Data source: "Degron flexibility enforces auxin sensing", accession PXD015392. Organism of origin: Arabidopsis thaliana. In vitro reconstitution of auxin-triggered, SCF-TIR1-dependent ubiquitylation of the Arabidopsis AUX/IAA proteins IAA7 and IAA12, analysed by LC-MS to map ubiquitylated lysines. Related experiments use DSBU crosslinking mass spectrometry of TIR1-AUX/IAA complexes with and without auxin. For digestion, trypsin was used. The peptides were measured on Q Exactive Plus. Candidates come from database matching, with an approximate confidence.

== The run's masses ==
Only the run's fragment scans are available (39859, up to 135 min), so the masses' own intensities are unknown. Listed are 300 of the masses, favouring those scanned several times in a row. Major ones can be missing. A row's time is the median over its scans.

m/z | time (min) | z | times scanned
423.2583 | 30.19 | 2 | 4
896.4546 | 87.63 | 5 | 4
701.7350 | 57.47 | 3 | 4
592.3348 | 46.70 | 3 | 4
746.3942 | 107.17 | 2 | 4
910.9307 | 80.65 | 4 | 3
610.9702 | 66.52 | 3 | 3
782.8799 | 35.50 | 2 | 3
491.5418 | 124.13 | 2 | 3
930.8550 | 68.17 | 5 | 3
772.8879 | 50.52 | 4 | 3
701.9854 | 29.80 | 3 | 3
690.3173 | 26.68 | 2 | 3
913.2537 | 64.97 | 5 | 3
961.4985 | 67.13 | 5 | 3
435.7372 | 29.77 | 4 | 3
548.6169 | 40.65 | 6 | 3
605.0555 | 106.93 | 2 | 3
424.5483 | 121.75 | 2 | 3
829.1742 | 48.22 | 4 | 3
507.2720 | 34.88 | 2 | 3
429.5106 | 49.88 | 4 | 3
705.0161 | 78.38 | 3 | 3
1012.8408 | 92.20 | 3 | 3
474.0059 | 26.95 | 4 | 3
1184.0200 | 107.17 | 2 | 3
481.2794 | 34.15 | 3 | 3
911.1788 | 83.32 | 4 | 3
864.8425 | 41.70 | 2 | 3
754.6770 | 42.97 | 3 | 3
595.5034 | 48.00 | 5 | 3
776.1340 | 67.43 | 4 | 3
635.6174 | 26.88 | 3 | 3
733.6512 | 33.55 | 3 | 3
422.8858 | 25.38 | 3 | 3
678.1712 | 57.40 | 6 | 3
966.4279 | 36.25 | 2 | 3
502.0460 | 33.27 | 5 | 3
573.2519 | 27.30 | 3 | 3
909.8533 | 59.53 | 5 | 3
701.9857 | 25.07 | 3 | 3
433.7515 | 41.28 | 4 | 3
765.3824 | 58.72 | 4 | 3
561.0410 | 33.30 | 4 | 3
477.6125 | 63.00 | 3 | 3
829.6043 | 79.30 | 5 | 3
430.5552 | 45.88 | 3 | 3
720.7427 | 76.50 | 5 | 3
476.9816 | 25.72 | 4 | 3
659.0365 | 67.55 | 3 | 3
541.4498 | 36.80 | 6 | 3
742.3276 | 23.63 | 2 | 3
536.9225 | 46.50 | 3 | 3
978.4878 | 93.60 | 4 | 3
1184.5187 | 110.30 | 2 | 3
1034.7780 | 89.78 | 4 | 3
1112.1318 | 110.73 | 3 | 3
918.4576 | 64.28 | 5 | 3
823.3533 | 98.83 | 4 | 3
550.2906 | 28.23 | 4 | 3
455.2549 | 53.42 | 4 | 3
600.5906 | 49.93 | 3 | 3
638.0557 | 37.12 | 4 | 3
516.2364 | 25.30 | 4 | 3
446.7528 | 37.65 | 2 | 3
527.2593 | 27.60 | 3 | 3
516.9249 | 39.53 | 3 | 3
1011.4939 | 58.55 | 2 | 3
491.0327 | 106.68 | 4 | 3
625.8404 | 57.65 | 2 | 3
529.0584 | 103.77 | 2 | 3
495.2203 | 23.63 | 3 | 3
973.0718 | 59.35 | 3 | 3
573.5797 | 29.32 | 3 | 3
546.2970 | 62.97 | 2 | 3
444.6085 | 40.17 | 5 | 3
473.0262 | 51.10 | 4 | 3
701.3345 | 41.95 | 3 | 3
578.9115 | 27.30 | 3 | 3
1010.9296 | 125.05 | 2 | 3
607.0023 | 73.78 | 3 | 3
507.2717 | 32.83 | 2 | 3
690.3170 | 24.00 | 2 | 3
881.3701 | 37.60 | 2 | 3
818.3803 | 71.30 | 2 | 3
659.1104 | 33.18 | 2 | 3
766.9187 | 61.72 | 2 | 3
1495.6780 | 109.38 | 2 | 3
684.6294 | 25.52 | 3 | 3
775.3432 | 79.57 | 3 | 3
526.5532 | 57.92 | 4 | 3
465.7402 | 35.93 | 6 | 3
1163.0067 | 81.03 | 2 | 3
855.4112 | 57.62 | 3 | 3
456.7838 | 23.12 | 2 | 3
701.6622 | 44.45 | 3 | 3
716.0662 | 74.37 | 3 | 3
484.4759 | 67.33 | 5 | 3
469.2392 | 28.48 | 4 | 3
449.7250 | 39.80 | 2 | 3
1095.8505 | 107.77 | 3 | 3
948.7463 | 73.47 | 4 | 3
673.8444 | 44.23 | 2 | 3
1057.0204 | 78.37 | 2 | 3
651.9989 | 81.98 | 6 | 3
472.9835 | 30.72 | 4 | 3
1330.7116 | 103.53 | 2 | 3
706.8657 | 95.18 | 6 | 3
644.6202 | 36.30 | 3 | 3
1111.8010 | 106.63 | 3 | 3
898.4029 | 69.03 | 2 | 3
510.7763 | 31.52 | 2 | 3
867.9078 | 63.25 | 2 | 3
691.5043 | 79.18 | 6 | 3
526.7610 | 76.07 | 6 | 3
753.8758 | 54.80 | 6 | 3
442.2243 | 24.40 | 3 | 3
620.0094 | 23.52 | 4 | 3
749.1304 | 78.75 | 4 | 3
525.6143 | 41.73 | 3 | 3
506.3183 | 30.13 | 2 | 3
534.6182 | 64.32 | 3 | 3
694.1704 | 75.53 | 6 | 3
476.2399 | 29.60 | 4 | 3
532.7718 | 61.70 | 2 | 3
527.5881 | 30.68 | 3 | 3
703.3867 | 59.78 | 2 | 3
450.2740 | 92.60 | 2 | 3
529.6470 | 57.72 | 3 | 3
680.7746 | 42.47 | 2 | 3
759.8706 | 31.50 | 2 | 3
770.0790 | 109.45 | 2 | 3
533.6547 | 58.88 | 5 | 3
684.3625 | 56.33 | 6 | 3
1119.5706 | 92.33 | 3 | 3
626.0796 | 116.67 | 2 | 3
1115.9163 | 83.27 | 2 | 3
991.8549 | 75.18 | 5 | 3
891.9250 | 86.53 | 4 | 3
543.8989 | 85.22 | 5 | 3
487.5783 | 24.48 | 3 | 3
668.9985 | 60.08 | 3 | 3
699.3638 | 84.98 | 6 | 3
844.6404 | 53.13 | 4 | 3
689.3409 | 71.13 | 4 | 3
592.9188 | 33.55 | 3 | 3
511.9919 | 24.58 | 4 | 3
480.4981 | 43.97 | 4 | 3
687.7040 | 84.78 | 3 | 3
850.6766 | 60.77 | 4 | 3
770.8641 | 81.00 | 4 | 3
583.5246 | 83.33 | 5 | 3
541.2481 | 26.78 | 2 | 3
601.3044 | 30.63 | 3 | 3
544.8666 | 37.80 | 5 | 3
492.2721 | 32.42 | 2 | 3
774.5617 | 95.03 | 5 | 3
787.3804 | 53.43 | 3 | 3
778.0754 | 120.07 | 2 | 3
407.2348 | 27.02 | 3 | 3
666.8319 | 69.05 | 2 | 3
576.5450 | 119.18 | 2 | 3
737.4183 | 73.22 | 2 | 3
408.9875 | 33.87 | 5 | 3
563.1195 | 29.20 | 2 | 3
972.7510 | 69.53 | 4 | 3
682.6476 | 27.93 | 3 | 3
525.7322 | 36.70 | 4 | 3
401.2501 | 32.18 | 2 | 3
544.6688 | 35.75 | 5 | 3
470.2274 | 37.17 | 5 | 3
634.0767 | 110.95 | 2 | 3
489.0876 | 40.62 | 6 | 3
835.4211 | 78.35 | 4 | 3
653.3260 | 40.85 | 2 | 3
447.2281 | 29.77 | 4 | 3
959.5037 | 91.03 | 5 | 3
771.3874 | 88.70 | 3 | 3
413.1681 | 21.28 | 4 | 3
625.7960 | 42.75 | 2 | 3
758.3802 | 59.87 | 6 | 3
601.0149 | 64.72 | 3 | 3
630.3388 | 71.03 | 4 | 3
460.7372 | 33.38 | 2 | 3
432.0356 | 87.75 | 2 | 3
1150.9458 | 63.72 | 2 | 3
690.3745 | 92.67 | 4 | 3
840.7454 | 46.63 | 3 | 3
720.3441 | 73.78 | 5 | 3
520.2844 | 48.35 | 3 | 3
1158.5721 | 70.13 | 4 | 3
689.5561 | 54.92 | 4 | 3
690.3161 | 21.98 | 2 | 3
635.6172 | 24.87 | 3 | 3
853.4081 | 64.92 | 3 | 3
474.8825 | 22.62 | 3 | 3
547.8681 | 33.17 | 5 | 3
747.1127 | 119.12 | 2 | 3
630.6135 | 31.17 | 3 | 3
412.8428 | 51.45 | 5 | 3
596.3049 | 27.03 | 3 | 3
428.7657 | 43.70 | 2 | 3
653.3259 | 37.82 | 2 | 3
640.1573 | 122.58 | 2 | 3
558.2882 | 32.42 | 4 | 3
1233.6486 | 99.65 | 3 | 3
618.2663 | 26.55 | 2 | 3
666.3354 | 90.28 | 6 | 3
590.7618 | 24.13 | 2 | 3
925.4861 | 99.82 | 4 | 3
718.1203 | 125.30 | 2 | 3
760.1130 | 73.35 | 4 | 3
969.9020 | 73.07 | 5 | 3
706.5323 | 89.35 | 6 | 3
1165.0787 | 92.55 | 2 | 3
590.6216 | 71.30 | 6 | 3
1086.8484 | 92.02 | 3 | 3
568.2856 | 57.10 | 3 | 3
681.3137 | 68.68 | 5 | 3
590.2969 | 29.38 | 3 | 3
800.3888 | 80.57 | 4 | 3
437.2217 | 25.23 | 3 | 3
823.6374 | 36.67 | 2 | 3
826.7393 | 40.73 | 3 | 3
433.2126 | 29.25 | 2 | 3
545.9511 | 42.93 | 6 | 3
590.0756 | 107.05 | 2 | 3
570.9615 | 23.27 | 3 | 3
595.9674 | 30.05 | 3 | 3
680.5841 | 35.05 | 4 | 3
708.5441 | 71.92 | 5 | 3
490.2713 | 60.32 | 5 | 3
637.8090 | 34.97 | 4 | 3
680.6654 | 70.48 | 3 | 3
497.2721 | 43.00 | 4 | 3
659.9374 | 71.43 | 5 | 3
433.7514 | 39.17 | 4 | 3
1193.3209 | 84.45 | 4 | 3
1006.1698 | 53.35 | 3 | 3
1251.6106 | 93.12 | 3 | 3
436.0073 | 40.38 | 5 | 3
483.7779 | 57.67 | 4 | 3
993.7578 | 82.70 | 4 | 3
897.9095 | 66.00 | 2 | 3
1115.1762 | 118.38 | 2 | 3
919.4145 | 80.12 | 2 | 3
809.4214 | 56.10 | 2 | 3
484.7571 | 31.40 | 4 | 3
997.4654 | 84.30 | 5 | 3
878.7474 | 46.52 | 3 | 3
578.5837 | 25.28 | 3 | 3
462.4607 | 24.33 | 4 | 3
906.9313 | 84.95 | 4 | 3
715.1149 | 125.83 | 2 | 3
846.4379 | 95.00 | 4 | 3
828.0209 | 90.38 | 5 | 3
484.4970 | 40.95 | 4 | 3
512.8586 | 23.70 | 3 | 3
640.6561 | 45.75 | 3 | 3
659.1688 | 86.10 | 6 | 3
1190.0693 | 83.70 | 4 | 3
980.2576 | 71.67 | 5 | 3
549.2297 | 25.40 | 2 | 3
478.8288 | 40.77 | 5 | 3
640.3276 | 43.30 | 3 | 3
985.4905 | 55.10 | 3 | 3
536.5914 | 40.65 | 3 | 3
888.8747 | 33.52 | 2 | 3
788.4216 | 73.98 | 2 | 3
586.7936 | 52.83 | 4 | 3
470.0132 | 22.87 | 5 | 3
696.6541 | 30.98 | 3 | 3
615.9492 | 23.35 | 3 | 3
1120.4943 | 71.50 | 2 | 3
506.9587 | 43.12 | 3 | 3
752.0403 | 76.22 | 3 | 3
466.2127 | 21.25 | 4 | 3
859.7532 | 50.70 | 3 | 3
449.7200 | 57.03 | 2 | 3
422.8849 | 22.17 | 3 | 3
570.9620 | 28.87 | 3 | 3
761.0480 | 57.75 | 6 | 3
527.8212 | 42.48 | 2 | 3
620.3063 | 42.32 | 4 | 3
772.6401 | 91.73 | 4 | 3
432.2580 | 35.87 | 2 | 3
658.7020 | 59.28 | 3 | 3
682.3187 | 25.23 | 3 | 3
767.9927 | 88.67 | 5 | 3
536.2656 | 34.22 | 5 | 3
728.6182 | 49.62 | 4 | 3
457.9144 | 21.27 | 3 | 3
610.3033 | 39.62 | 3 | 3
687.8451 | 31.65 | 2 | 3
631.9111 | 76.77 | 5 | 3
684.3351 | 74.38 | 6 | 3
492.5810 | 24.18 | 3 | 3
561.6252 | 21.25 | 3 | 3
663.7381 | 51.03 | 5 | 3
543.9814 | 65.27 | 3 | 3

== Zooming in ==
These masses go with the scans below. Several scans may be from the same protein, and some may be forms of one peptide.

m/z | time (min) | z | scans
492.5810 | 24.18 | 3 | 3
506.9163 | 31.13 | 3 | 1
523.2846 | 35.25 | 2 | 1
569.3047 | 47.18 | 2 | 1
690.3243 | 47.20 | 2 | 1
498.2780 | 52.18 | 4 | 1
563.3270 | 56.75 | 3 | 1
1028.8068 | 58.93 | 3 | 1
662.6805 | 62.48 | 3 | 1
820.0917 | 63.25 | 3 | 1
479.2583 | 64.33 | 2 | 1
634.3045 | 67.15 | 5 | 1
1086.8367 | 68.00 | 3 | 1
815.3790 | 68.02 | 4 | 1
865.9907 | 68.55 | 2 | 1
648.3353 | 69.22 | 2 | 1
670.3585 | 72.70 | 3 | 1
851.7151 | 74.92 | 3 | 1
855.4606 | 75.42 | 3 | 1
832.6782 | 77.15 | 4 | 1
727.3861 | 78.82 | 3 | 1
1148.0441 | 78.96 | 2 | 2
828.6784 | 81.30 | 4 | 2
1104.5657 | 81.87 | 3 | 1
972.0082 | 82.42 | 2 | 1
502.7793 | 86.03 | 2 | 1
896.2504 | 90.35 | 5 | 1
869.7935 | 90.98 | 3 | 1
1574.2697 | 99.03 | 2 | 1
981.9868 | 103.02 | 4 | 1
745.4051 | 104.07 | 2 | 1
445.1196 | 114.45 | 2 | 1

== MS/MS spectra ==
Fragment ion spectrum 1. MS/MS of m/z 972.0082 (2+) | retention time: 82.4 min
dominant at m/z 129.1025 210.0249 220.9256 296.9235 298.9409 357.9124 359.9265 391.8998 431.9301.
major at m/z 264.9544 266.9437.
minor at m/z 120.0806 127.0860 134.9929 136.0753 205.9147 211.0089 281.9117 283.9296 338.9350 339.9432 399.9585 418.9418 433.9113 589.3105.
Suggested sequence: unassigned

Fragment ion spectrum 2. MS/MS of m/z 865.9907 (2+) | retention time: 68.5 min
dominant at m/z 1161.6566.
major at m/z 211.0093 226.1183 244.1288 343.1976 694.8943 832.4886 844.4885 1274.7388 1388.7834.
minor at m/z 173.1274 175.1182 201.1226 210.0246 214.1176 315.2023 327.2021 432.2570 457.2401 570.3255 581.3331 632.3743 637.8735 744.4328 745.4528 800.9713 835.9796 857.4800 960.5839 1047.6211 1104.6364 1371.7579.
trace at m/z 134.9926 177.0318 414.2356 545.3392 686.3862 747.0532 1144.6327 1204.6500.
Suggested sequence: [+43.0058]-SLVNLGGSKSISISVAR
Match confidence: fairly confident
From: Keratin, type II cytoskeletal 1 (KRT1, P04264, Homo sapiens) (or a close relative), a common contaminant
Fragment annotation: 173.1274 int(SI-CO), 175.1182 y1+, 201.1226 int(SI), 214.1176 int(VN), 226.1183 b2-H2O+, 244.1288 b2+, 315.2023 a3+, 327.2021 int(LVN), 343.1976 b3+, 432.2570 y4+, 457.2401 b4+, 545.3392 y5+, 570.3255 b5+, 581.3331 y12++, 632.3743 y6+, 637.8735 y13++, 686.3862 y14-NH3++, 694.8943 y14++, 744.4328 y15++, 745.4528 y7+, 800.9713 y16++, 832.4886 y8+, 857.4800 precursor-NH3++, 960.5839 y9+, 1047.6211 y10+, 1104.6364 y11+, 1144.6327 y12-NH3+, 1161.6566 y12+, 1274.7388 y13+, 1371.7579 y14-NH3+, 1388.7834 y14+

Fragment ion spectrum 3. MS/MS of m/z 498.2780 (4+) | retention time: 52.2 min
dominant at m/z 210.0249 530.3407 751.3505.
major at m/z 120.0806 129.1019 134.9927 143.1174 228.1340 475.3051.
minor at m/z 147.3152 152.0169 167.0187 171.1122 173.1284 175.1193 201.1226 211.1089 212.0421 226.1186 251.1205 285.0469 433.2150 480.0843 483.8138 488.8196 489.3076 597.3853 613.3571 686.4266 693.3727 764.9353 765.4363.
Suggested sequence: unidentified

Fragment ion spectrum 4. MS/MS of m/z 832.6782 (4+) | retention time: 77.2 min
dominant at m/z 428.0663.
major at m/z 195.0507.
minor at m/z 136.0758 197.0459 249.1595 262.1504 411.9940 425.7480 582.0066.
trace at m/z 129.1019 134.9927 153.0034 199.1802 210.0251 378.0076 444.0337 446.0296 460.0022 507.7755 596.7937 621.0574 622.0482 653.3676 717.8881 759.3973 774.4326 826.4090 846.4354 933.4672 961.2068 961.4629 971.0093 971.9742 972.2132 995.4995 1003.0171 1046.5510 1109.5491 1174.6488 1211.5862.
Suggested sequence: IITHPNFN[+0.9840]GNTLDNDIM[+15.9949]LIKLSSPATLN[+0.9840]SR
Match confidence: leaning
Also possible: IITHPN[+0.9840]FNGNTLDNDIM[+15.9949]LIKLSSPATLN[+0.9840]SR [doubtful]
The doubt is over which residue is modified.
From: Trypsin (P00761, Sus scrofa), a common contaminant, if the peptide is right
Fragment annotation for the first candidate: 199.1802 a2+, 262.1504 y2+, 596.7937 b11-H2O++, 759.3973 y7+, 774.4326 y14++, 846.4354 y8+, 933.4672 y9+, 995.4995 b9+, 1003.0171 y18++, 1046.5510 y10+, 1109.5491 b10+, 1174.6488 y11+

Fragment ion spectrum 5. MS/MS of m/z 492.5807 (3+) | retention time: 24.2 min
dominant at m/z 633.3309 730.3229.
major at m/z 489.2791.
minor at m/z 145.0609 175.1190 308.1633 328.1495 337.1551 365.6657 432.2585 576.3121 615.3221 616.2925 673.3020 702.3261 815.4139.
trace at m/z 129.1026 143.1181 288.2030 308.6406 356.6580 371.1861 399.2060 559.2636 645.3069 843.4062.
Suggested sequence: LNSDGSVGLSLEER
Match confidence: leaning
From: non-specific serine/threonine protein kinase (C24_LOCUS24555, A0A5S9YB42), if the peptide is right
Fragment annotation: 175.1190 y1+, 308.6406 y5-NH3++, 616.2925 y5-NH3+, 645.3069 a7+, 673.3020 b7+, 702.3261 a8+, 730.3229 b8+, 815.4139 a9+, 843.4062 b9+

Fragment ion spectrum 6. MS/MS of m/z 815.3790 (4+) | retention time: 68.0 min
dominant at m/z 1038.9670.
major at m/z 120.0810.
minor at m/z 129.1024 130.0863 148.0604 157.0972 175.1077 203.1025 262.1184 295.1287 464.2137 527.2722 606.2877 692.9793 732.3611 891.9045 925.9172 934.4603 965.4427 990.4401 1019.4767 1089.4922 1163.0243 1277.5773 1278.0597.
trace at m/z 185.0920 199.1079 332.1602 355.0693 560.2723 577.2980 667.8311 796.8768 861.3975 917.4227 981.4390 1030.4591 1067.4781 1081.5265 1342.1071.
Suggested sequence: TTFNIKNDFTPEEEEEVRRENQWAFE
Match confidence: confident
From: SKP1-like protein 1A (SKP1A, Q39255)
Fragment annotation: 120.0810 immonium F, 148.0604 y1+, 175.1077 a2+, 185.0920 b2-H2O+, 199.1079 int(TP), 203.1025 b2+, 262.1184 int(FN), 295.1287 y2+, 332.1602 b3-H2O+, 464.2137 b4+, 560.2723 b5-NH3+, 577.2980 b5+, 667.8311 y10++, 692.9793 y16+++, 732.3611 y11++, 796.8768 y12++, 861.3975 y13++, 925.9172 y14++, 934.4603 b8+, 981.4390 y15-H2O++, 990.4401 y15++, 1019.4767 y24+++, 1030.4591 y16-NH3++, 1038.9670 y16++, 1081.5265 b9+, 1089.4922 y17++, 1163.0243 y18++

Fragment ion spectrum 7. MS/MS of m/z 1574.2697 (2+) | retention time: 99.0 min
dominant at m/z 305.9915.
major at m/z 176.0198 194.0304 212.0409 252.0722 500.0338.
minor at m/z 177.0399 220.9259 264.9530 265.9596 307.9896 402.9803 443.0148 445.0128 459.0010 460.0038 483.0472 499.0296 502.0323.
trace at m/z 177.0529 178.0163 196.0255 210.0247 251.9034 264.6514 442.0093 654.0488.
Suggested sequence: not identified

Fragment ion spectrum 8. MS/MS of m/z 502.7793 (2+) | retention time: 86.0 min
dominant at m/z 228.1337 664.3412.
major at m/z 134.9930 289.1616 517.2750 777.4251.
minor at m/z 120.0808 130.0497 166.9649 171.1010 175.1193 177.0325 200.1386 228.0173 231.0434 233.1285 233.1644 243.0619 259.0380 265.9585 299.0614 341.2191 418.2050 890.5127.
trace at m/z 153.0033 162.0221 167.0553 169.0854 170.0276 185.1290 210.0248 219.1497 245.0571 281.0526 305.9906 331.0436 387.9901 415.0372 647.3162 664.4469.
Suggested sequence: NLLVFENR
Match confidence: fairly confident
From: Reverse transcriptase domain-containing protein (AXX17_At3g15320, A0A178VHC6)
Fragment annotation: 120.0808 immonium F, 175.1193 y1+, 200.1386 a2+, 228.1337 b2+, 289.1616 y2+, 341.2191 b3+, 418.2050 y3+, 647.3162 y5-NH3+, 664.3412 y5+, 777.4251 y6+, 890.5127 y7+

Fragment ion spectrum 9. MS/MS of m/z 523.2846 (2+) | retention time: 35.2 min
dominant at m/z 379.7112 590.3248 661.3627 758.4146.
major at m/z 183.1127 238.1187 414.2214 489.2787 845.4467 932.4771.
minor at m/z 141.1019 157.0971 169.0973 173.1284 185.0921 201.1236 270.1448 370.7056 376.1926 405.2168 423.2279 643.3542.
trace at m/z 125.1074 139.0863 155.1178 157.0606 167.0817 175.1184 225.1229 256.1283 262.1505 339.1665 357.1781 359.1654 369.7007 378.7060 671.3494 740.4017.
Suggested sequence: LSSPATLNSR
Match confidence: confident
From: Trypsin (P00761, Sus scrofa), a common contaminant
Fragment annotation: 141.1019 int(PA-CO), 157.0971 int(SP-CO), 167.0817 int(SP-H2O), 169.0973 int(PA), 173.1284 a2+, 175.1184 y1+, 183.1127 b2-H2O+, 185.0921 int(SP), 201.1236 b2+, 238.1187 int(SPA-H2O), 256.1283 int(SPA), 262.1505 y2+, 270.1448 b3-H2O+, 357.1781 int(SPAT), 359.1654 y3-NH3+, 370.7056 y7-H2O++, 376.1926 y3+, 379.7112 y7++, 414.2214 y8-H2O++, 423.2279 y8++, 489.2787 y4+, 590.3248 y5+, 643.3542 y6-H2O+, 661.3627 y6+, 740.4017 y7-H2O+, 758.4146 y7+, 845.4467 y8+, 932.4771 y9+

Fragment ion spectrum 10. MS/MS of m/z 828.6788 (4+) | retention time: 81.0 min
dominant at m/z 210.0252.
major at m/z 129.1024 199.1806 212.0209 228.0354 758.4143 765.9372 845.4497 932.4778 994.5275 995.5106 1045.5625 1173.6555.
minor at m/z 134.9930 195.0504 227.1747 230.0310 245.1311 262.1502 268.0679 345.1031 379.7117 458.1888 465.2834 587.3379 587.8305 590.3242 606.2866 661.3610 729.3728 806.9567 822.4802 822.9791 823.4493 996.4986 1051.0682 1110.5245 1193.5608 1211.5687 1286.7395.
Compared with scan 9, this peptide measures about 2266.13 Da heavier. Recurring here: that scan's y2+, y5+, y6+, y7+, y7++, y8+ and y9+.
Suggested sequence: IITHPNFN[+0.9840]GN[+0.9840]TLDNDIMLIKLSSPATLNSR
Match confidence: leaning
Also possible: IITHPN[+0.9840]FN[+0.9840]GNTLDNDIMLIKLSSPATLNSR [doubtful]
The doubt is over which residue is modified.
From: Trypsin (P00761, Sus scrofa), a common contaminant
Fragment annotation for the first candidate: 199.1806 a2+, 227.1747 b2+, 245.1311 int(IM), 262.1502 y2+, 345.1031 int(DND), 379.7117 y7++, 458.1888 int(LDND), 465.2834 b4+, 587.3379 y11++, 590.3242 y5+, 606.2866 b11++, 661.3610 y6+, 758.4143 y7+, 765.9372 y14++, 822.4802 y15++, 822.9791 y15++ 13C, 823.4493 b7+, 845.4497 y8+, 932.4778 y9+, 994.5275 y18++, 1045.5625 y10+, 1051.0682 y19++, 1110.5245 b10+, 1173.6555 y11+, 1193.5608 b11-H2O+, 1211.5687 b11+, 1286.7395 y12+

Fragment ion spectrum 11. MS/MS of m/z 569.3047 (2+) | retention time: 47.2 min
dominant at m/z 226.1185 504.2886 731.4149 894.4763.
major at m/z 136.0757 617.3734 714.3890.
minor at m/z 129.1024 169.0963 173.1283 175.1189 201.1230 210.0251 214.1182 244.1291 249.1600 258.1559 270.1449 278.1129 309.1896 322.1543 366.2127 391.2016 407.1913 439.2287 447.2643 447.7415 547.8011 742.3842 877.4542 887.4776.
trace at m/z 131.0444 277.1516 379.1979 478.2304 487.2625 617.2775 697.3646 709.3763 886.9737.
Suggested sequence: [+43.0058]-SLYNLGGSKR
Match confidence: fairly confident
From: Keratin, type II cytoskeletal 5 (KRT5, P13647, Homo sapiens) (or a close relative), a common contaminant
Fragment annotation: 131.0444 b1+, 136.0757 immonium Y, 175.1189 y1+, 226.1185 b2-H2O+, 244.1291 b2+, 249.1600 int(LY-CO), 277.1516 int(LY), 278.1129 int(YN), 309.1896 y6++, 366.2127 y7++, 379.1979 a3+, 407.1913 b3+, 439.2287 y8-NH3++, 447.2643 y4+, 447.7415 y8++, 487.2625 y5-NH3+, 504.2886 y5+, 617.3734 y6+, 714.3890 y7-NH3+, 731.4149 y7+, 877.4542 y8-NH3+, 894.4763 y8+

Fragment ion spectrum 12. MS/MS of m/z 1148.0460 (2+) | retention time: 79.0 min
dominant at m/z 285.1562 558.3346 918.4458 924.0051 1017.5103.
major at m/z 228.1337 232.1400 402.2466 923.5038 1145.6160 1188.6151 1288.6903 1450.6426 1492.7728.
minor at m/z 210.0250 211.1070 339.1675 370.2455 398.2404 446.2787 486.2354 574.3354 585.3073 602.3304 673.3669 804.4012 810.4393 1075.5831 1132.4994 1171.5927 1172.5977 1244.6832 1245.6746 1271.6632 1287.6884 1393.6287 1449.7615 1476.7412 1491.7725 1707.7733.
Suggested sequence: unassigned

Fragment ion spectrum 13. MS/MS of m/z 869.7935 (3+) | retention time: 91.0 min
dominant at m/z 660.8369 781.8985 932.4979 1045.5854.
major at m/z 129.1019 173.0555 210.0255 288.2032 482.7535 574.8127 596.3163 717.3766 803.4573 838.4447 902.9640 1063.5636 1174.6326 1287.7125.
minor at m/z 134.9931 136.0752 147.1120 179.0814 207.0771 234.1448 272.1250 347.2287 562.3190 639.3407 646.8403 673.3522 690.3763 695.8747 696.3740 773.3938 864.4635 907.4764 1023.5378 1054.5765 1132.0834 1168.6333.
Suggested sequence: [+43.0058]-EVTQLRHGVQELEIELQSQLSK
Match confidence: fairly confident
From: Keratin, type I cytoskeletal 9 (KRT9, P35527, Homo sapiens) (or a close relative), a common contaminant
Fragment annotation: 129.1019 y1-H2O+, 147.1120 y1+, 173.0555 b1+, 234.1448 y2+, 272.1250 b2+, 347.2287 y3+, 482.7535 b8++, 562.3190 y5+, 596.3163 b10++, 660.8369 b11++, 673.3522 y6-NH3+, 690.3763 y6+, 717.3766 b12++, 773.3938 b13-NH3++, 781.8985 b13++, 803.4573 y7+, 838.4447 b14++, 902.9640 b15++, 907.4764 b7+, 932.4979 y8+, 1023.5378 b17++, 1045.5854 y9+, 1063.5636 b9+, 1168.6333 y20++, 1174.6326 y10+, 1287.7125 y11+

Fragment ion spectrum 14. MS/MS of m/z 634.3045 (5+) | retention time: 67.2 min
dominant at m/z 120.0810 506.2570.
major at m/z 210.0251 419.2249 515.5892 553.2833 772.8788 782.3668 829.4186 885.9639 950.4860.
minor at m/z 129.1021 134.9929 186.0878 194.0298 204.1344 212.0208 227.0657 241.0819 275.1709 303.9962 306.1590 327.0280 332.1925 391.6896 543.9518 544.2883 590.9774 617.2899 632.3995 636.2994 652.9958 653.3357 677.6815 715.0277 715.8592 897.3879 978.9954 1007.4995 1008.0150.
Suggested sequence: MRLEKEIETYHNLLEGGQEDFESSGAGK
Match confidence: confident
From: Keratin, type I cytoskeletal 9 (KRT9, P35527, Homo sapiens) (or a close relative), a common contaminant
Fragment annotation: 120.0810 immonium F, 129.1021 y1-H2O+, 186.0878 int(GQ), 204.1344 y2+, 275.1709 y3+, 332.1925 y4+, 391.6896 y8++, 419.2249 y5+, 506.2570 y6+, 515.5892 b12+++, 553.2833 b13+++, 590.9774 b14+++, 617.2899 y7-H2O+, 652.9958 b16+++, 653.3357 b16+++ 13C, 715.8592 b11++, 772.8788 b12++, 782.3668 y8+, 829.4186 b13++, 885.9639 b14++, 897.3879 y9+, 950.4860 b15++, 978.9954 b16++, 1007.4995 b17++

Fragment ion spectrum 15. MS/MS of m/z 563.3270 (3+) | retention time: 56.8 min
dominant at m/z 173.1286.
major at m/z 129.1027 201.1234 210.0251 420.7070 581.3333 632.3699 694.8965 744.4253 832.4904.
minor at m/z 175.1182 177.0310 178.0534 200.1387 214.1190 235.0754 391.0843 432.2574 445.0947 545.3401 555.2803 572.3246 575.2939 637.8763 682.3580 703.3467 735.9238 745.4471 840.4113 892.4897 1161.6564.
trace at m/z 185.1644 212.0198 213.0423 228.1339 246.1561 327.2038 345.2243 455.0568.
Compared with scan 2, this peptide measures about 43.01 Da lighter. The peaks in common include that scan's y6+, y7+, y8+, y12+, y12++, y13++, y14++ and y15++. Moved by the same mass: scan 2's b2+ to 201.1234.
Suggested sequence: SLVNLGGSKSISISVAR
Match confidence: confident
From: Keratin, type II cytoskeletal 1 (KRT1, P04264, Homo sapiens) (or a close relative), a common contaminant
Fragment annotation: 173.1286 a2+, 175.1182 y1+, 200.1387 int(NL-CO), 201.1234 b2+, 214.1190 int(VN), 228.1339 int(NL), 246.1561 y2+, 327.2038 int(LVN), 345.2243 y3+, 432.2574 y4+, 545.3401 y5+, 572.3246 b12++, 581.3333 y12++, 632.3699 y6+, 637.8763 y13++, 694.8965 y14++, 735.9238 y15-NH3++, 744.4253 y15++, 745.4471 y7+, 832.4904 y8+, 1161.6564 y12+

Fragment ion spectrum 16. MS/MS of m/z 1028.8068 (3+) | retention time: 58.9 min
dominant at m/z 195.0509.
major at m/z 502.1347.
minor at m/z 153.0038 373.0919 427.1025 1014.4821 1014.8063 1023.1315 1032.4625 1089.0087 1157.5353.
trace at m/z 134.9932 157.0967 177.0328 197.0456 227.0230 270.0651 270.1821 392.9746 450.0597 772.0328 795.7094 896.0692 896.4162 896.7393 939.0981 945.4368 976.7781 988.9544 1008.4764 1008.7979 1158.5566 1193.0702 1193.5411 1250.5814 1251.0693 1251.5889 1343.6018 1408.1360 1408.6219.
Suggested sequence: [+43.0058]-LLEGEDAHLSSSQFSSGSQSSRDVTSSSR
Match confidence: doubtful
From: Keratin, type I cytoskeletal 14 (KRT14, P02533, Homo sapiens) (or a close relative), a common contaminant, if the peptide is right
Fragment annotation: 157.0967 b1+, 270.1821 b2+, 896.0692 y26+++, 945.4368 y18++, 976.7781 y28+++, 988.9544 y19++, 1023.1315 precursor-NH3+++, 1032.4625 y20++, 1089.0087 y21++, 1157.5353 y22++, 1193.0702 y23++, 1250.5814 y24++, 1343.6018 y26++, 1408.1360 y27++

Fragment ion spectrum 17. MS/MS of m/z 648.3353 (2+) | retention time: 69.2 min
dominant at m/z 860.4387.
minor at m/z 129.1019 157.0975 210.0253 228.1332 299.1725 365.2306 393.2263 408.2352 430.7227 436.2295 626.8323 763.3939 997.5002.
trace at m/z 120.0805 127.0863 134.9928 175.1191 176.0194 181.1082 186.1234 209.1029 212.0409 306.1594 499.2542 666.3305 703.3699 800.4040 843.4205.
Suggested sequence: [+43.0058]-LAAHPPFASWR
Match confidence: fairly confident
From: Beta-galactosidase (lacZ, P00722, Escherichia coli)
Fragment annotation: 120.0805 immonium F, 129.1019 a1+, 157.0975 b1+, 175.1191 y1+, 181.1082 int(AH-CO), 209.1029 int(AH), 228.1332 b2+, 299.1725 b3+, 408.2352 a4+, 430.7227 y7++, 436.2295 b4+, 499.2542 y8++, 666.3305 y5+, 763.3939 y6+, 843.4205 y7-NH3+, 860.4387 y7+, 997.5002 y8+

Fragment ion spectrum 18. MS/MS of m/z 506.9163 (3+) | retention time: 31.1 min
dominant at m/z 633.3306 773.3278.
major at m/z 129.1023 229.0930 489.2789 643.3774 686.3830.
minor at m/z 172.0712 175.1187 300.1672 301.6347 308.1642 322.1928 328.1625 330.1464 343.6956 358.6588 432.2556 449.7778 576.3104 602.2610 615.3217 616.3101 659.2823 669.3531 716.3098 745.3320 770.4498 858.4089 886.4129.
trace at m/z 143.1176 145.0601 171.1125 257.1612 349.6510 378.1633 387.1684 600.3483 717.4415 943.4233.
Suggested sequence: no reliable match

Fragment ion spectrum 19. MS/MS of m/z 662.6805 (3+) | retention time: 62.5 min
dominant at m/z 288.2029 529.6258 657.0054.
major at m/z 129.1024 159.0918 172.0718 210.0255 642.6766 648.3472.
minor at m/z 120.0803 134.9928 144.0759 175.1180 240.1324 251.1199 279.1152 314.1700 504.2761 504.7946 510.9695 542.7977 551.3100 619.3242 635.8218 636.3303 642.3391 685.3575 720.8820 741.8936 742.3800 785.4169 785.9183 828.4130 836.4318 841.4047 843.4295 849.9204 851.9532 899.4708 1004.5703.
Suggested sequence: [+43.0058]-QLDSIVGERGRLDSELR
Match confidence: tentative
From: Keratin, type II cytoskeletal 5 (KRT5, P13647, Homo sapiens) (or a close relative), a common contaminant, if the peptide is right
Fragment annotation: 144.0759 a1+, 172.0718 b1+, 175.1180 y1+, 288.2029 y2+, 504.2761 y4+, 529.6258 y14+++, 542.7977 y9-NH3++, 551.3100 y9++, 619.3242 b11-NH3++, 635.8218 y11-NH3++, 657.0054 precursor-NH3+++, 685.3575 y12-NH3++, 741.8936 b13++, 785.4169 b14++, 785.9183 b14++ 13C, 841.4047 b15-NH3++, 849.9204 b15++, 899.4708 y16-NH3++

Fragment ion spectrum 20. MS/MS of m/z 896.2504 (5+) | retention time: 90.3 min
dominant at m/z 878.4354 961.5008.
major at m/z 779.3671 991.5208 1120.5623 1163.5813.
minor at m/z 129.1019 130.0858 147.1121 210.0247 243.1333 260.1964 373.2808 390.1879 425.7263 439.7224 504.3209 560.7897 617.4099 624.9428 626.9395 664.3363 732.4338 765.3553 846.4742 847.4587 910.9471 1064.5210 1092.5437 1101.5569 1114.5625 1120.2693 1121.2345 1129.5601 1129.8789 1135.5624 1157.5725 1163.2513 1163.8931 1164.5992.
Suggested sequence: LGEHNIDVLEGNEQFINAAKIITHPN[+0.9840]FN[+0.9840]GNTLDNDIMLIK
Match confidence: doubtful
Also possible: LGEHNIDVLEGNEQFINAAKIITHPNFN[+0.9840]GN[+0.9840]TLDNDIMLIK [doubtful]; LGEHNIDVLEGNEQFIN[+0.9840]AAKIITHPNFN[+0.9840]GNTLDNDIMLIK [doubtful]; LGEHNIDVLEGNEQFINAAKIITHPN[+0.9840]FNGN[+0.9840]TLDNDIMLIK [doubtful]
The doubt is over which residue is modified.
From: Trypsin (P00761, Sus scrofa), a common contaminant, if the peptide is right
Fragment annotation for the first candidate: 129.1019 y1-H2O+, 130.0858 y1-NH3+, 147.1121 y1+, 243.1333 int(LE), 260.1964 y2+, 373.2808 y3+, 390.1879 b7++, 439.7224 b8++, 504.3209 y4+, 560.7897 b10++, 617.4099 y5+, 664.3363 b6+, 732.4338 y6+, 779.3671 b7+, 846.4742 y7+, 878.4354 b8+, 910.9471 y16++, 961.5008 y8+, 991.5208 b9+, 1120.5623 b10+

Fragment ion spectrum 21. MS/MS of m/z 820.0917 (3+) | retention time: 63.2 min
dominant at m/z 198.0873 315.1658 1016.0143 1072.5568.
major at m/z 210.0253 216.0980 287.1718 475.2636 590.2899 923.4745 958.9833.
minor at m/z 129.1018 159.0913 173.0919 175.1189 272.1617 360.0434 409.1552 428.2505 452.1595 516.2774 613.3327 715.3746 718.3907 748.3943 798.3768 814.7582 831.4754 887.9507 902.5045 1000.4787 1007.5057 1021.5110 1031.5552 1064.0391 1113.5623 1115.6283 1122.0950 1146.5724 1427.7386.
Suggested sequence: [+43.0058]-TAVINAASGRQTVDEALKDAQTR
Match confidence: fairly confident
From: Maltose/maltodextrin-binding periplasmic protein (malE, P0AEX9, Escherichia coli)
Fragment annotation: 175.1189 y1+, 198.0873 b2-H2O+, 216.0980 b2+, 287.1718 a3+, 315.1658 b3+, 428.2505 b4+, 475.2636 y4+, 516.2774 y9++, 590.2899 y5+, 613.3327 b6+, 715.3746 y20+++, 718.3907 y6+, 748.3943 y21+++, 831.4754 y7+, 887.9507 y16++, 902.5045 y8+, 923.4745 y17++, 958.9833 y18++, 1007.5057 y19-NH3++, 1016.0143 y19++, 1031.5552 y9+, 1064.0391 y20-NH3++, 1072.5568 y20++, 1113.5623 y21-NH3++, 1122.0950 y21++, 1146.5724 y10+, 1427.7386 b14+

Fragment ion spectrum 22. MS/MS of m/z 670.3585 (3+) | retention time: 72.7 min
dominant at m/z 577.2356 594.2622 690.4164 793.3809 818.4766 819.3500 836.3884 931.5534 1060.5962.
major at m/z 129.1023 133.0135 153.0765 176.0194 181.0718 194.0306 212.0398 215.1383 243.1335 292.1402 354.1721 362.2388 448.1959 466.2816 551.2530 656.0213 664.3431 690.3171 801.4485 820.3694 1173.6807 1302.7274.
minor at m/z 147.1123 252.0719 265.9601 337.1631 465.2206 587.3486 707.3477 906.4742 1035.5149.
Suggested sequence: [+43.0058]-HGVQELEIELQSQLSKK
Match confidence: fairly confident
From: Keratin, type I cytoskeletal 9 (KRT9, P35527, Homo sapiens) (or a close relative), a common contaminant
Fragment annotation: 129.1023 y1-H2O+, 147.1123 y1+, 153.0765 a1+, 181.0718 b1+, 215.1383 int(EL-CO), 243.1335 int(EL), 337.1631 b3+, 354.1721 b6++, 362.2388 y3+, 448.1959 b4-NH3+, 465.2206 b4+, 466.2816 y8++, 577.2356 b5-NH3+, 587.3486 y10++, 594.2622 b5+, 690.3171 b6-NH3+, 690.4164 y6+, 707.3477 b6+, 801.4485 y7-NH3+, 818.4766 y7+, 836.3884 b7+, 931.5534 y8+, 1060.5962 y9+, 1173.6807 y10+, 1302.7274 y11+

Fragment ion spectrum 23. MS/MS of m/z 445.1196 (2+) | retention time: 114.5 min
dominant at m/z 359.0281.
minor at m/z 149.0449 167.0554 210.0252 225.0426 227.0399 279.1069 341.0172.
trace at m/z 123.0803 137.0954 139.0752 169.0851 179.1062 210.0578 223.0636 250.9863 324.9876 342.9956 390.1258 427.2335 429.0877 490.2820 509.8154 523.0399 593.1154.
Suggested sequence: no peptide assigned

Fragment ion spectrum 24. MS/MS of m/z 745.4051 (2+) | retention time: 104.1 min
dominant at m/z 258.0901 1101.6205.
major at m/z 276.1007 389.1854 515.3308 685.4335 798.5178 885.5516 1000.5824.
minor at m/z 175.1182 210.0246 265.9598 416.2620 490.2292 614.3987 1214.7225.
Suggested sequence: [+43.0058]-TMITDSLAVVLQR
Match confidence: fairly confident
From: Beta-galactosidase (lacZ, P00722, Escherichia coli)
Fragment annotation: 175.1182 y1+, 258.0901 b2-H2O+, 276.1007 b2+, 389.1854 b3+, 416.2620 y3+, 490.2292 b4+, 515.3308 y4+, 614.3987 y5+, 685.4335 y6+, 798.5178 y7+, 885.5516 y8+, 1000.5824 y9+, 1101.6205 y10+, 1214.7225 y11+

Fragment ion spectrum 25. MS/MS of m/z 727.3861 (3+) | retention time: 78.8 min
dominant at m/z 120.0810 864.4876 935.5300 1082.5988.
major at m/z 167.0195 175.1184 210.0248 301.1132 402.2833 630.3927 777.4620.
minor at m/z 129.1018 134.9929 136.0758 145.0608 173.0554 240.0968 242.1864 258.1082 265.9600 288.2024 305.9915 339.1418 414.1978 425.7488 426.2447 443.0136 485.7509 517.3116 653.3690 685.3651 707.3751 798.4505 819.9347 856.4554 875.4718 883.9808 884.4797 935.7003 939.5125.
Suggested sequence: [+43.0058]-EQIKSLNNQFASFIDKVR
Match confidence: fairly confident
From: Keratin, type II cytoskeletal 1 (KRT1, P04264, Homo sapiens) (or a close relative), a common contaminant
Fragment annotation: 120.0810 immonium F, 145.0608 a1+, 173.0554 b1+, 175.1184 y1+, 242.1864 int(IK), 301.1132 b2+, 402.2833 y3+, 414.1978 b3+, 485.7509 b8++, 517.3116 y4+, 630.3927 y5+, 777.4620 y6+, 819.9347 y14++, 856.4554 b7+, 864.4876 y7+, 875.4718 y15-NH3++, 883.9808 y15++, 935.5300 y8+, 1082.5988 y9+

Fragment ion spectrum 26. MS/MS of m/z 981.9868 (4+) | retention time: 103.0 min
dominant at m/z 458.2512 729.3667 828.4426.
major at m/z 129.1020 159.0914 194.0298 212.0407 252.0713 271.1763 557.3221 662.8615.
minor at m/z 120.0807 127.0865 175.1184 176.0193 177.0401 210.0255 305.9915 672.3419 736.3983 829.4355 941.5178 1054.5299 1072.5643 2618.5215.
Suggested sequence: no peptide assigned

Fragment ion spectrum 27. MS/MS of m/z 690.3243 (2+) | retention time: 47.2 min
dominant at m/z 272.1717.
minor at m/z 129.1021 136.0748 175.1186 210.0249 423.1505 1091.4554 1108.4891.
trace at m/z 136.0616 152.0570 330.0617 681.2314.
Suggested sequence: [+43.0058]-SYEEELAKDPR
Match confidence: tentative
From: Maltose/maltodextrin-binding periplasmic protein (malE, P0AEX9, Escherichia coli), if the peptide is right
Fragment annotation: 136.0748 immonium Y, 175.1186 y1+, 272.1717 y2+, 423.1505 b3+, 681.2314 b5+, 1091.4554 b9-NH3+

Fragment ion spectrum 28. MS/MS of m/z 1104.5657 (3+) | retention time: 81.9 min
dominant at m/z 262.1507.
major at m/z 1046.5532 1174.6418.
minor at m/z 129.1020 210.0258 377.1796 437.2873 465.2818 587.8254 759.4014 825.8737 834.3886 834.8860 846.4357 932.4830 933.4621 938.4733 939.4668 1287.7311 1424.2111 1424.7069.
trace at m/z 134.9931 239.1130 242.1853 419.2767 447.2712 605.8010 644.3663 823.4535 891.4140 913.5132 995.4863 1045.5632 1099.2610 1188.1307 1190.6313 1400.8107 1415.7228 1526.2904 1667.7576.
Suggested sequence: IITHPNFN[+0.9840]GNTLDNDIMLIKLSSPATLN[+0.9840]SR
Match confidence: fairly confident
From: Trypsin (P00761, Sus scrofa), a common contaminant
Fragment annotation: 239.1130 int(TH), 242.1853 int(IK), 262.1507 y2+, 377.1796 y3+, 437.2873 a4+, 447.2712 b4-H2O+, 465.2818 b4+, 587.8254 y11++, 605.8010 b11++, 644.3663 y12++, 759.4014 y7+, 823.4535 b7+, 825.8737 b15-NH3++, 834.3886 b15++, 834.8860 b15++ 13C, 846.4357 y8+, 933.4621 y9+, 938.4733 b8+, 995.4863 b9+, 1046.5532 y10+, 1174.6418 y11+, 1287.7311 y12+, 1400.8107 y13+, 1424.2111 y26++, 1424.7069 y26++ 13C, 1667.7576 b15+

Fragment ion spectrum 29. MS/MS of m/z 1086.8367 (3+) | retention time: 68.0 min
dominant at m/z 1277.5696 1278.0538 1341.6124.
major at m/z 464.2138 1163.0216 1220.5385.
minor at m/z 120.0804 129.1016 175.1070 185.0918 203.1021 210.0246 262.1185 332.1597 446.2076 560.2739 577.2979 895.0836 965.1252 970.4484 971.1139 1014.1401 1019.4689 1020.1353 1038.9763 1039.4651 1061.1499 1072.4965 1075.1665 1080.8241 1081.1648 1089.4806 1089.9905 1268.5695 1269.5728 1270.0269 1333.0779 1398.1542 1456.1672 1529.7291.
The same neutral mass as scan 6, in a different charge state and at about the same time. The peaks in common include scan 6's b2+, b4+, b5+, y16++, y17++, y18++ and y24+++.
Suggested sequence: TTFNIKNDFTPEEEEEVRRENQWAFE
Match confidence: fairly confident
From: SKP1-like protein 1A (SKP1A, Q39255)
Fragment annotation: 120.0804 immonium F, 175.1070 a2+, 185.0918 b2-H2O+, 203.1021 b2+, 262.1185 int(FN), 332.1597 b3-H2O+, 446.2076 b4-H2O+, 464.2138 b4+, 560.2739 b5-NH3+, 577.2979 b5+, 970.4484 y23+++, 1019.4689 y24+++, 1038.9763 y16++, 1080.8241 precursor-H2O+++, 1081.1648 precursor-NH3+++, 1089.4806 y17++, 1163.0216 y18++, 1220.5385 y19++, 1268.5695 y20-H2O++, 1277.5696 y20++, 1333.0779 y21-NH3++, 1341.6124 y21++, 1398.1542 y22++

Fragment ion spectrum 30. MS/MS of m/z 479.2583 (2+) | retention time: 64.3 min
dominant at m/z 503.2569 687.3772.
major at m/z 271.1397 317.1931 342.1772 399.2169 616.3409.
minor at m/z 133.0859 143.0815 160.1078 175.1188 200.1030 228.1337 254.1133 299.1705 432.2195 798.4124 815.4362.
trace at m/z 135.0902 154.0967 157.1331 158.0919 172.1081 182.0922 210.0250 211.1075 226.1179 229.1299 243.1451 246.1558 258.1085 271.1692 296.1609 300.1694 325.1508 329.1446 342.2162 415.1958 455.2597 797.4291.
Suggested sequence: [+43.0058]-VQALADAAR
Match confidence: fairly confident
Fragment annotation: 143.0815 b1+, 158.0919 y1-NH3+, 172.1081 int(QA-CO), 175.1188 y1+, 200.1030 int(QA), 229.1299 y2-NH3+, 243.1451 a2+, 246.1558 y2+, 254.1133 b2-NH3+, 258.1085 int(ADA), 271.1397 b2+, 300.1694 y3-NH3+, 317.1931 y3+, 325.1508 b3-NH3+, 329.1446 int(ADAA), 342.1772 b3+, 399.2169 y8-H2O++, 415.1958 y4-NH3+, 432.2195 y4+, 455.2597 b4+, 503.2569 y5+, 616.3409 y6+, 687.3772 y7+, 797.4291 y8-H2O+, 798.4124 y8-NH3+, 815.4362 y8+

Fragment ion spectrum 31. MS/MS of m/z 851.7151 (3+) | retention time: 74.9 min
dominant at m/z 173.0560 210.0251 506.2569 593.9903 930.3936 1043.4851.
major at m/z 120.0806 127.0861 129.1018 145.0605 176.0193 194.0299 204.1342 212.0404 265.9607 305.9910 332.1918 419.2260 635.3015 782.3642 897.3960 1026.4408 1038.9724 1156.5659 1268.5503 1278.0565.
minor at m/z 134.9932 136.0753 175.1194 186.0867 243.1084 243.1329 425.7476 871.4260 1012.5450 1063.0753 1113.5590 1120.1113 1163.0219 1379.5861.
Suggested sequence: [+43.0058]-EIETYHNLLEGGQEDFESSGAGK
Match confidence: tentative
From: Keratin, type I cytoskeletal 9 (KRT9, P35527, Homo sapiens) (or a close relative), a common contaminant, if the peptide is right
Fragment annotation: 120.0806 immonium F, 129.1018 y1-H2O+, 136.0753 immonium Y, 145.0605 a1+, 173.0560 b1+, 186.0867 int(GQ), 204.1342 y2+, 243.1084 int(GGQ), 243.1329 int(IE), 332.1918 y4+, 419.2260 y5+, 506.2569 y6+, 635.3015 y7+, 782.3642 y8+, 897.3960 y9+, 930.3936 b7+, 1026.4408 y10+, 1043.4851 b8+, 1156.5659 b9+, 1268.5503 y13+, 1379.5861 y14-H2O+

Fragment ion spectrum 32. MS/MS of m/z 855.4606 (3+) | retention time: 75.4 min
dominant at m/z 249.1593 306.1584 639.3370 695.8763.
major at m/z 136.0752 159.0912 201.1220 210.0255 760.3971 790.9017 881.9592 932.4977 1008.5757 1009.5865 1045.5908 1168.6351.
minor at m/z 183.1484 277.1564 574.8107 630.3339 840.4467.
Relative to scan 13, this peptide measures about 43.00 Da lighter. Recurring here: scan 13's y8+, y9+ and y20++. Shifted by that mass, divided by the ion's charge: scan 13's b10++ to 574.8107, b11++ to 639.3370, b12++ to 695.8763, b13++ to 760.3971.
Suggested sequence: EVTQLRHGVQELEIELQSQLSK
Match confidence: fairly confident
From: Keratin, type I cytoskeletal 9 (KRT9, P35527, Homo sapiens) (or a close relative), a common contaminant
Fragment annotation: 201.1220 a2+, 574.8107 b10++, 630.3339 b11-H2O++, 639.3370 b11++, 695.8763 b12++, 760.3971 b13++, 932.4977 y8+, 1045.5908 y9+, 1168.6351 y20++

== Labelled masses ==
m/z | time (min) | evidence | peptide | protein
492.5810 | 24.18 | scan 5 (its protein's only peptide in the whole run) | LNSDGSVGLSLEER (uncertain) | non-specific serine/threonine protein kinase (A0A5S9YB42), if the peptide is right (rests on one peptide)
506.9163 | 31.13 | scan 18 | unassigned | -
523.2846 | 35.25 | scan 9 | LSSPATLNSR | Trypsin (P00761) of Sus scrofa, a contaminant
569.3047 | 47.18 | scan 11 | [+43.0058]-SLYNLGGSKR | KRT5 of Homo sapiens (or a close relative), a contaminant
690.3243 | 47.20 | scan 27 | [+43.0058]-SYEEELAKDPR (only a guess) | malE, if the peptide is right
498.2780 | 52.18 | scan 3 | unassigned | -
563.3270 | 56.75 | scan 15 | SLVNLGGSKSISISVAR | KRT1 of Homo sapiens (or a close relative), a contaminant
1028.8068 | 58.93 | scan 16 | [+43.0058]-LLEGEDAHLSSSQFSSGSQSSRDVTSSSR (only a guess) | KRT14 of Homo sapiens (or a close relative), a contaminant, if the peptide is right
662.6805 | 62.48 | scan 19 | [+43.0058]-QLDSIVGERGRLDSELR (only a guess) | KRT5 of Homo sapiens (or a close relative), a contaminant, if the peptide is right
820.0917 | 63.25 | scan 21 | [+43.0058]-TAVINAASGRQTVDEALKDAQTR | malE
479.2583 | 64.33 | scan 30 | [+43.0058]-VQALADAAR | -
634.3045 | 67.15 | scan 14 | MRLEKEIETYHNLLEGGQEDFESSGAGK | KRT9 of Homo sapiens (or a close relative), a contaminant
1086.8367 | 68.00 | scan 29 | TTFNIKNDFTPEEEEEVRRENQWAFE | SKP1A
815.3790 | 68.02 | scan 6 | TTFNIKNDFTPEEEEEVRRENQWAFE | SKP1A
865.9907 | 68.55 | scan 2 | [+43.0058]-SLVNLGGSKSISISVAR | KRT1 of Homo sapiens (or a close relative), a contaminant
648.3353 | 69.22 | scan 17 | [+43.0058]-LAAHPPFASWR | lacZ
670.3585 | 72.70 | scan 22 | [+43.0058]-HGVQELEIELQSQLSKK | KRT9 of Homo sapiens (or a close relative), a contaminant
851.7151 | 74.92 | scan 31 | [+43.0058]-EIETYHNLLEGGQEDFESSGAGK (only a guess) | KRT9 of Homo sapiens (or a close relative), a contaminant, if the peptide is right
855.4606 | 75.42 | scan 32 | EVTQLRHGVQELEIELQSQLSK | KRT9 of Homo sapiens (or a close relative), a contaminant
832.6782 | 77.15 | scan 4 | IITHPNFN[+0.9840]GNTLDNDIM[+15.9949]LIKLSSPATLN[+0.9840]SR (uncertain) | Trypsin (P00761) of Sus scrofa, a contaminant, if the peptide is right
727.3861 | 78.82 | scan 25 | [+43.0058]-EQIKSLNNQFASFIDKVR | KRT1 of Homo sapiens (or a close relative), a contaminant
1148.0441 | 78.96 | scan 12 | unassigned | -
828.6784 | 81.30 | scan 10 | IITHPNFN[+0.9840]GN[+0.9840]TLDNDIMLIKLSSPATLNSR (site uncertain) | Trypsin (P00761) of Sus scrofa, a contaminant
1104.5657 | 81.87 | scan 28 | IITHPNFN[+0.9840]GNTLDNDIMLIKLSSPATLN[+0.9840]SR | Trypsin (P00761) of Sus scrofa, a contaminant
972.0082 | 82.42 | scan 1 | unassigned | -
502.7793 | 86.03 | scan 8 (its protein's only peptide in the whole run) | NLLVFENR | Reverse transcriptase domain-containing protein (A0A178VHC6) (rests on one peptide)
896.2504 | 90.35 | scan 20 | LGEHNIDVLEGNEQFINAAKIITHPN[+0.9840]FN[+0.9840]GNTLDNDIMLIK (only a guess) | Trypsin (P00761) of Sus scrofa, a contaminant, if the peptide is right
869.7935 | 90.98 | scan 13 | [+43.0058]-EVTQLRHGVQELEIELQSQLSK | KRT9 of Homo sapiens (or a close relative), a contaminant
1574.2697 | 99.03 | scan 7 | unassigned | -
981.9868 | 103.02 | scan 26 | unassigned | -
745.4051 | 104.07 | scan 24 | [+43.0058]-TMITDSLAVVLQR | lacZ
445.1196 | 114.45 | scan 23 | unassigned | -

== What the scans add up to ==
- Scans 2, 15 and 25: 2 peptides of Keratin, type II cytoskeletal 1 (KRT1, P04264, Homo sapiens), a common contaminant. These scans cover residues 66-82 and 182-199 of its 644 residues.
- Scans 9, 10 and 28: 2 peptides of Trypsin (P00761, Sus scrofa), a common contaminant. These scans cover residues 78-107 of its 231 residues. Scans 4 and 20 may belong here too.
- Scans 13, 14, 22 and 32: 3 peptides of Keratin, type I cytoskeletal 9 (KRT9, P35527, Homo sapiens), a common contaminant. These scans cover residues 369-391 and 445-472 of its 623 residues. Scan 31 may belong here too.
- Scans 17 and 24: 2 peptides of Beta-galactosidase (lacZ, P00722, Escherichia coli). These scans cover residues 2-14 and 28-38 of its 1024 residues.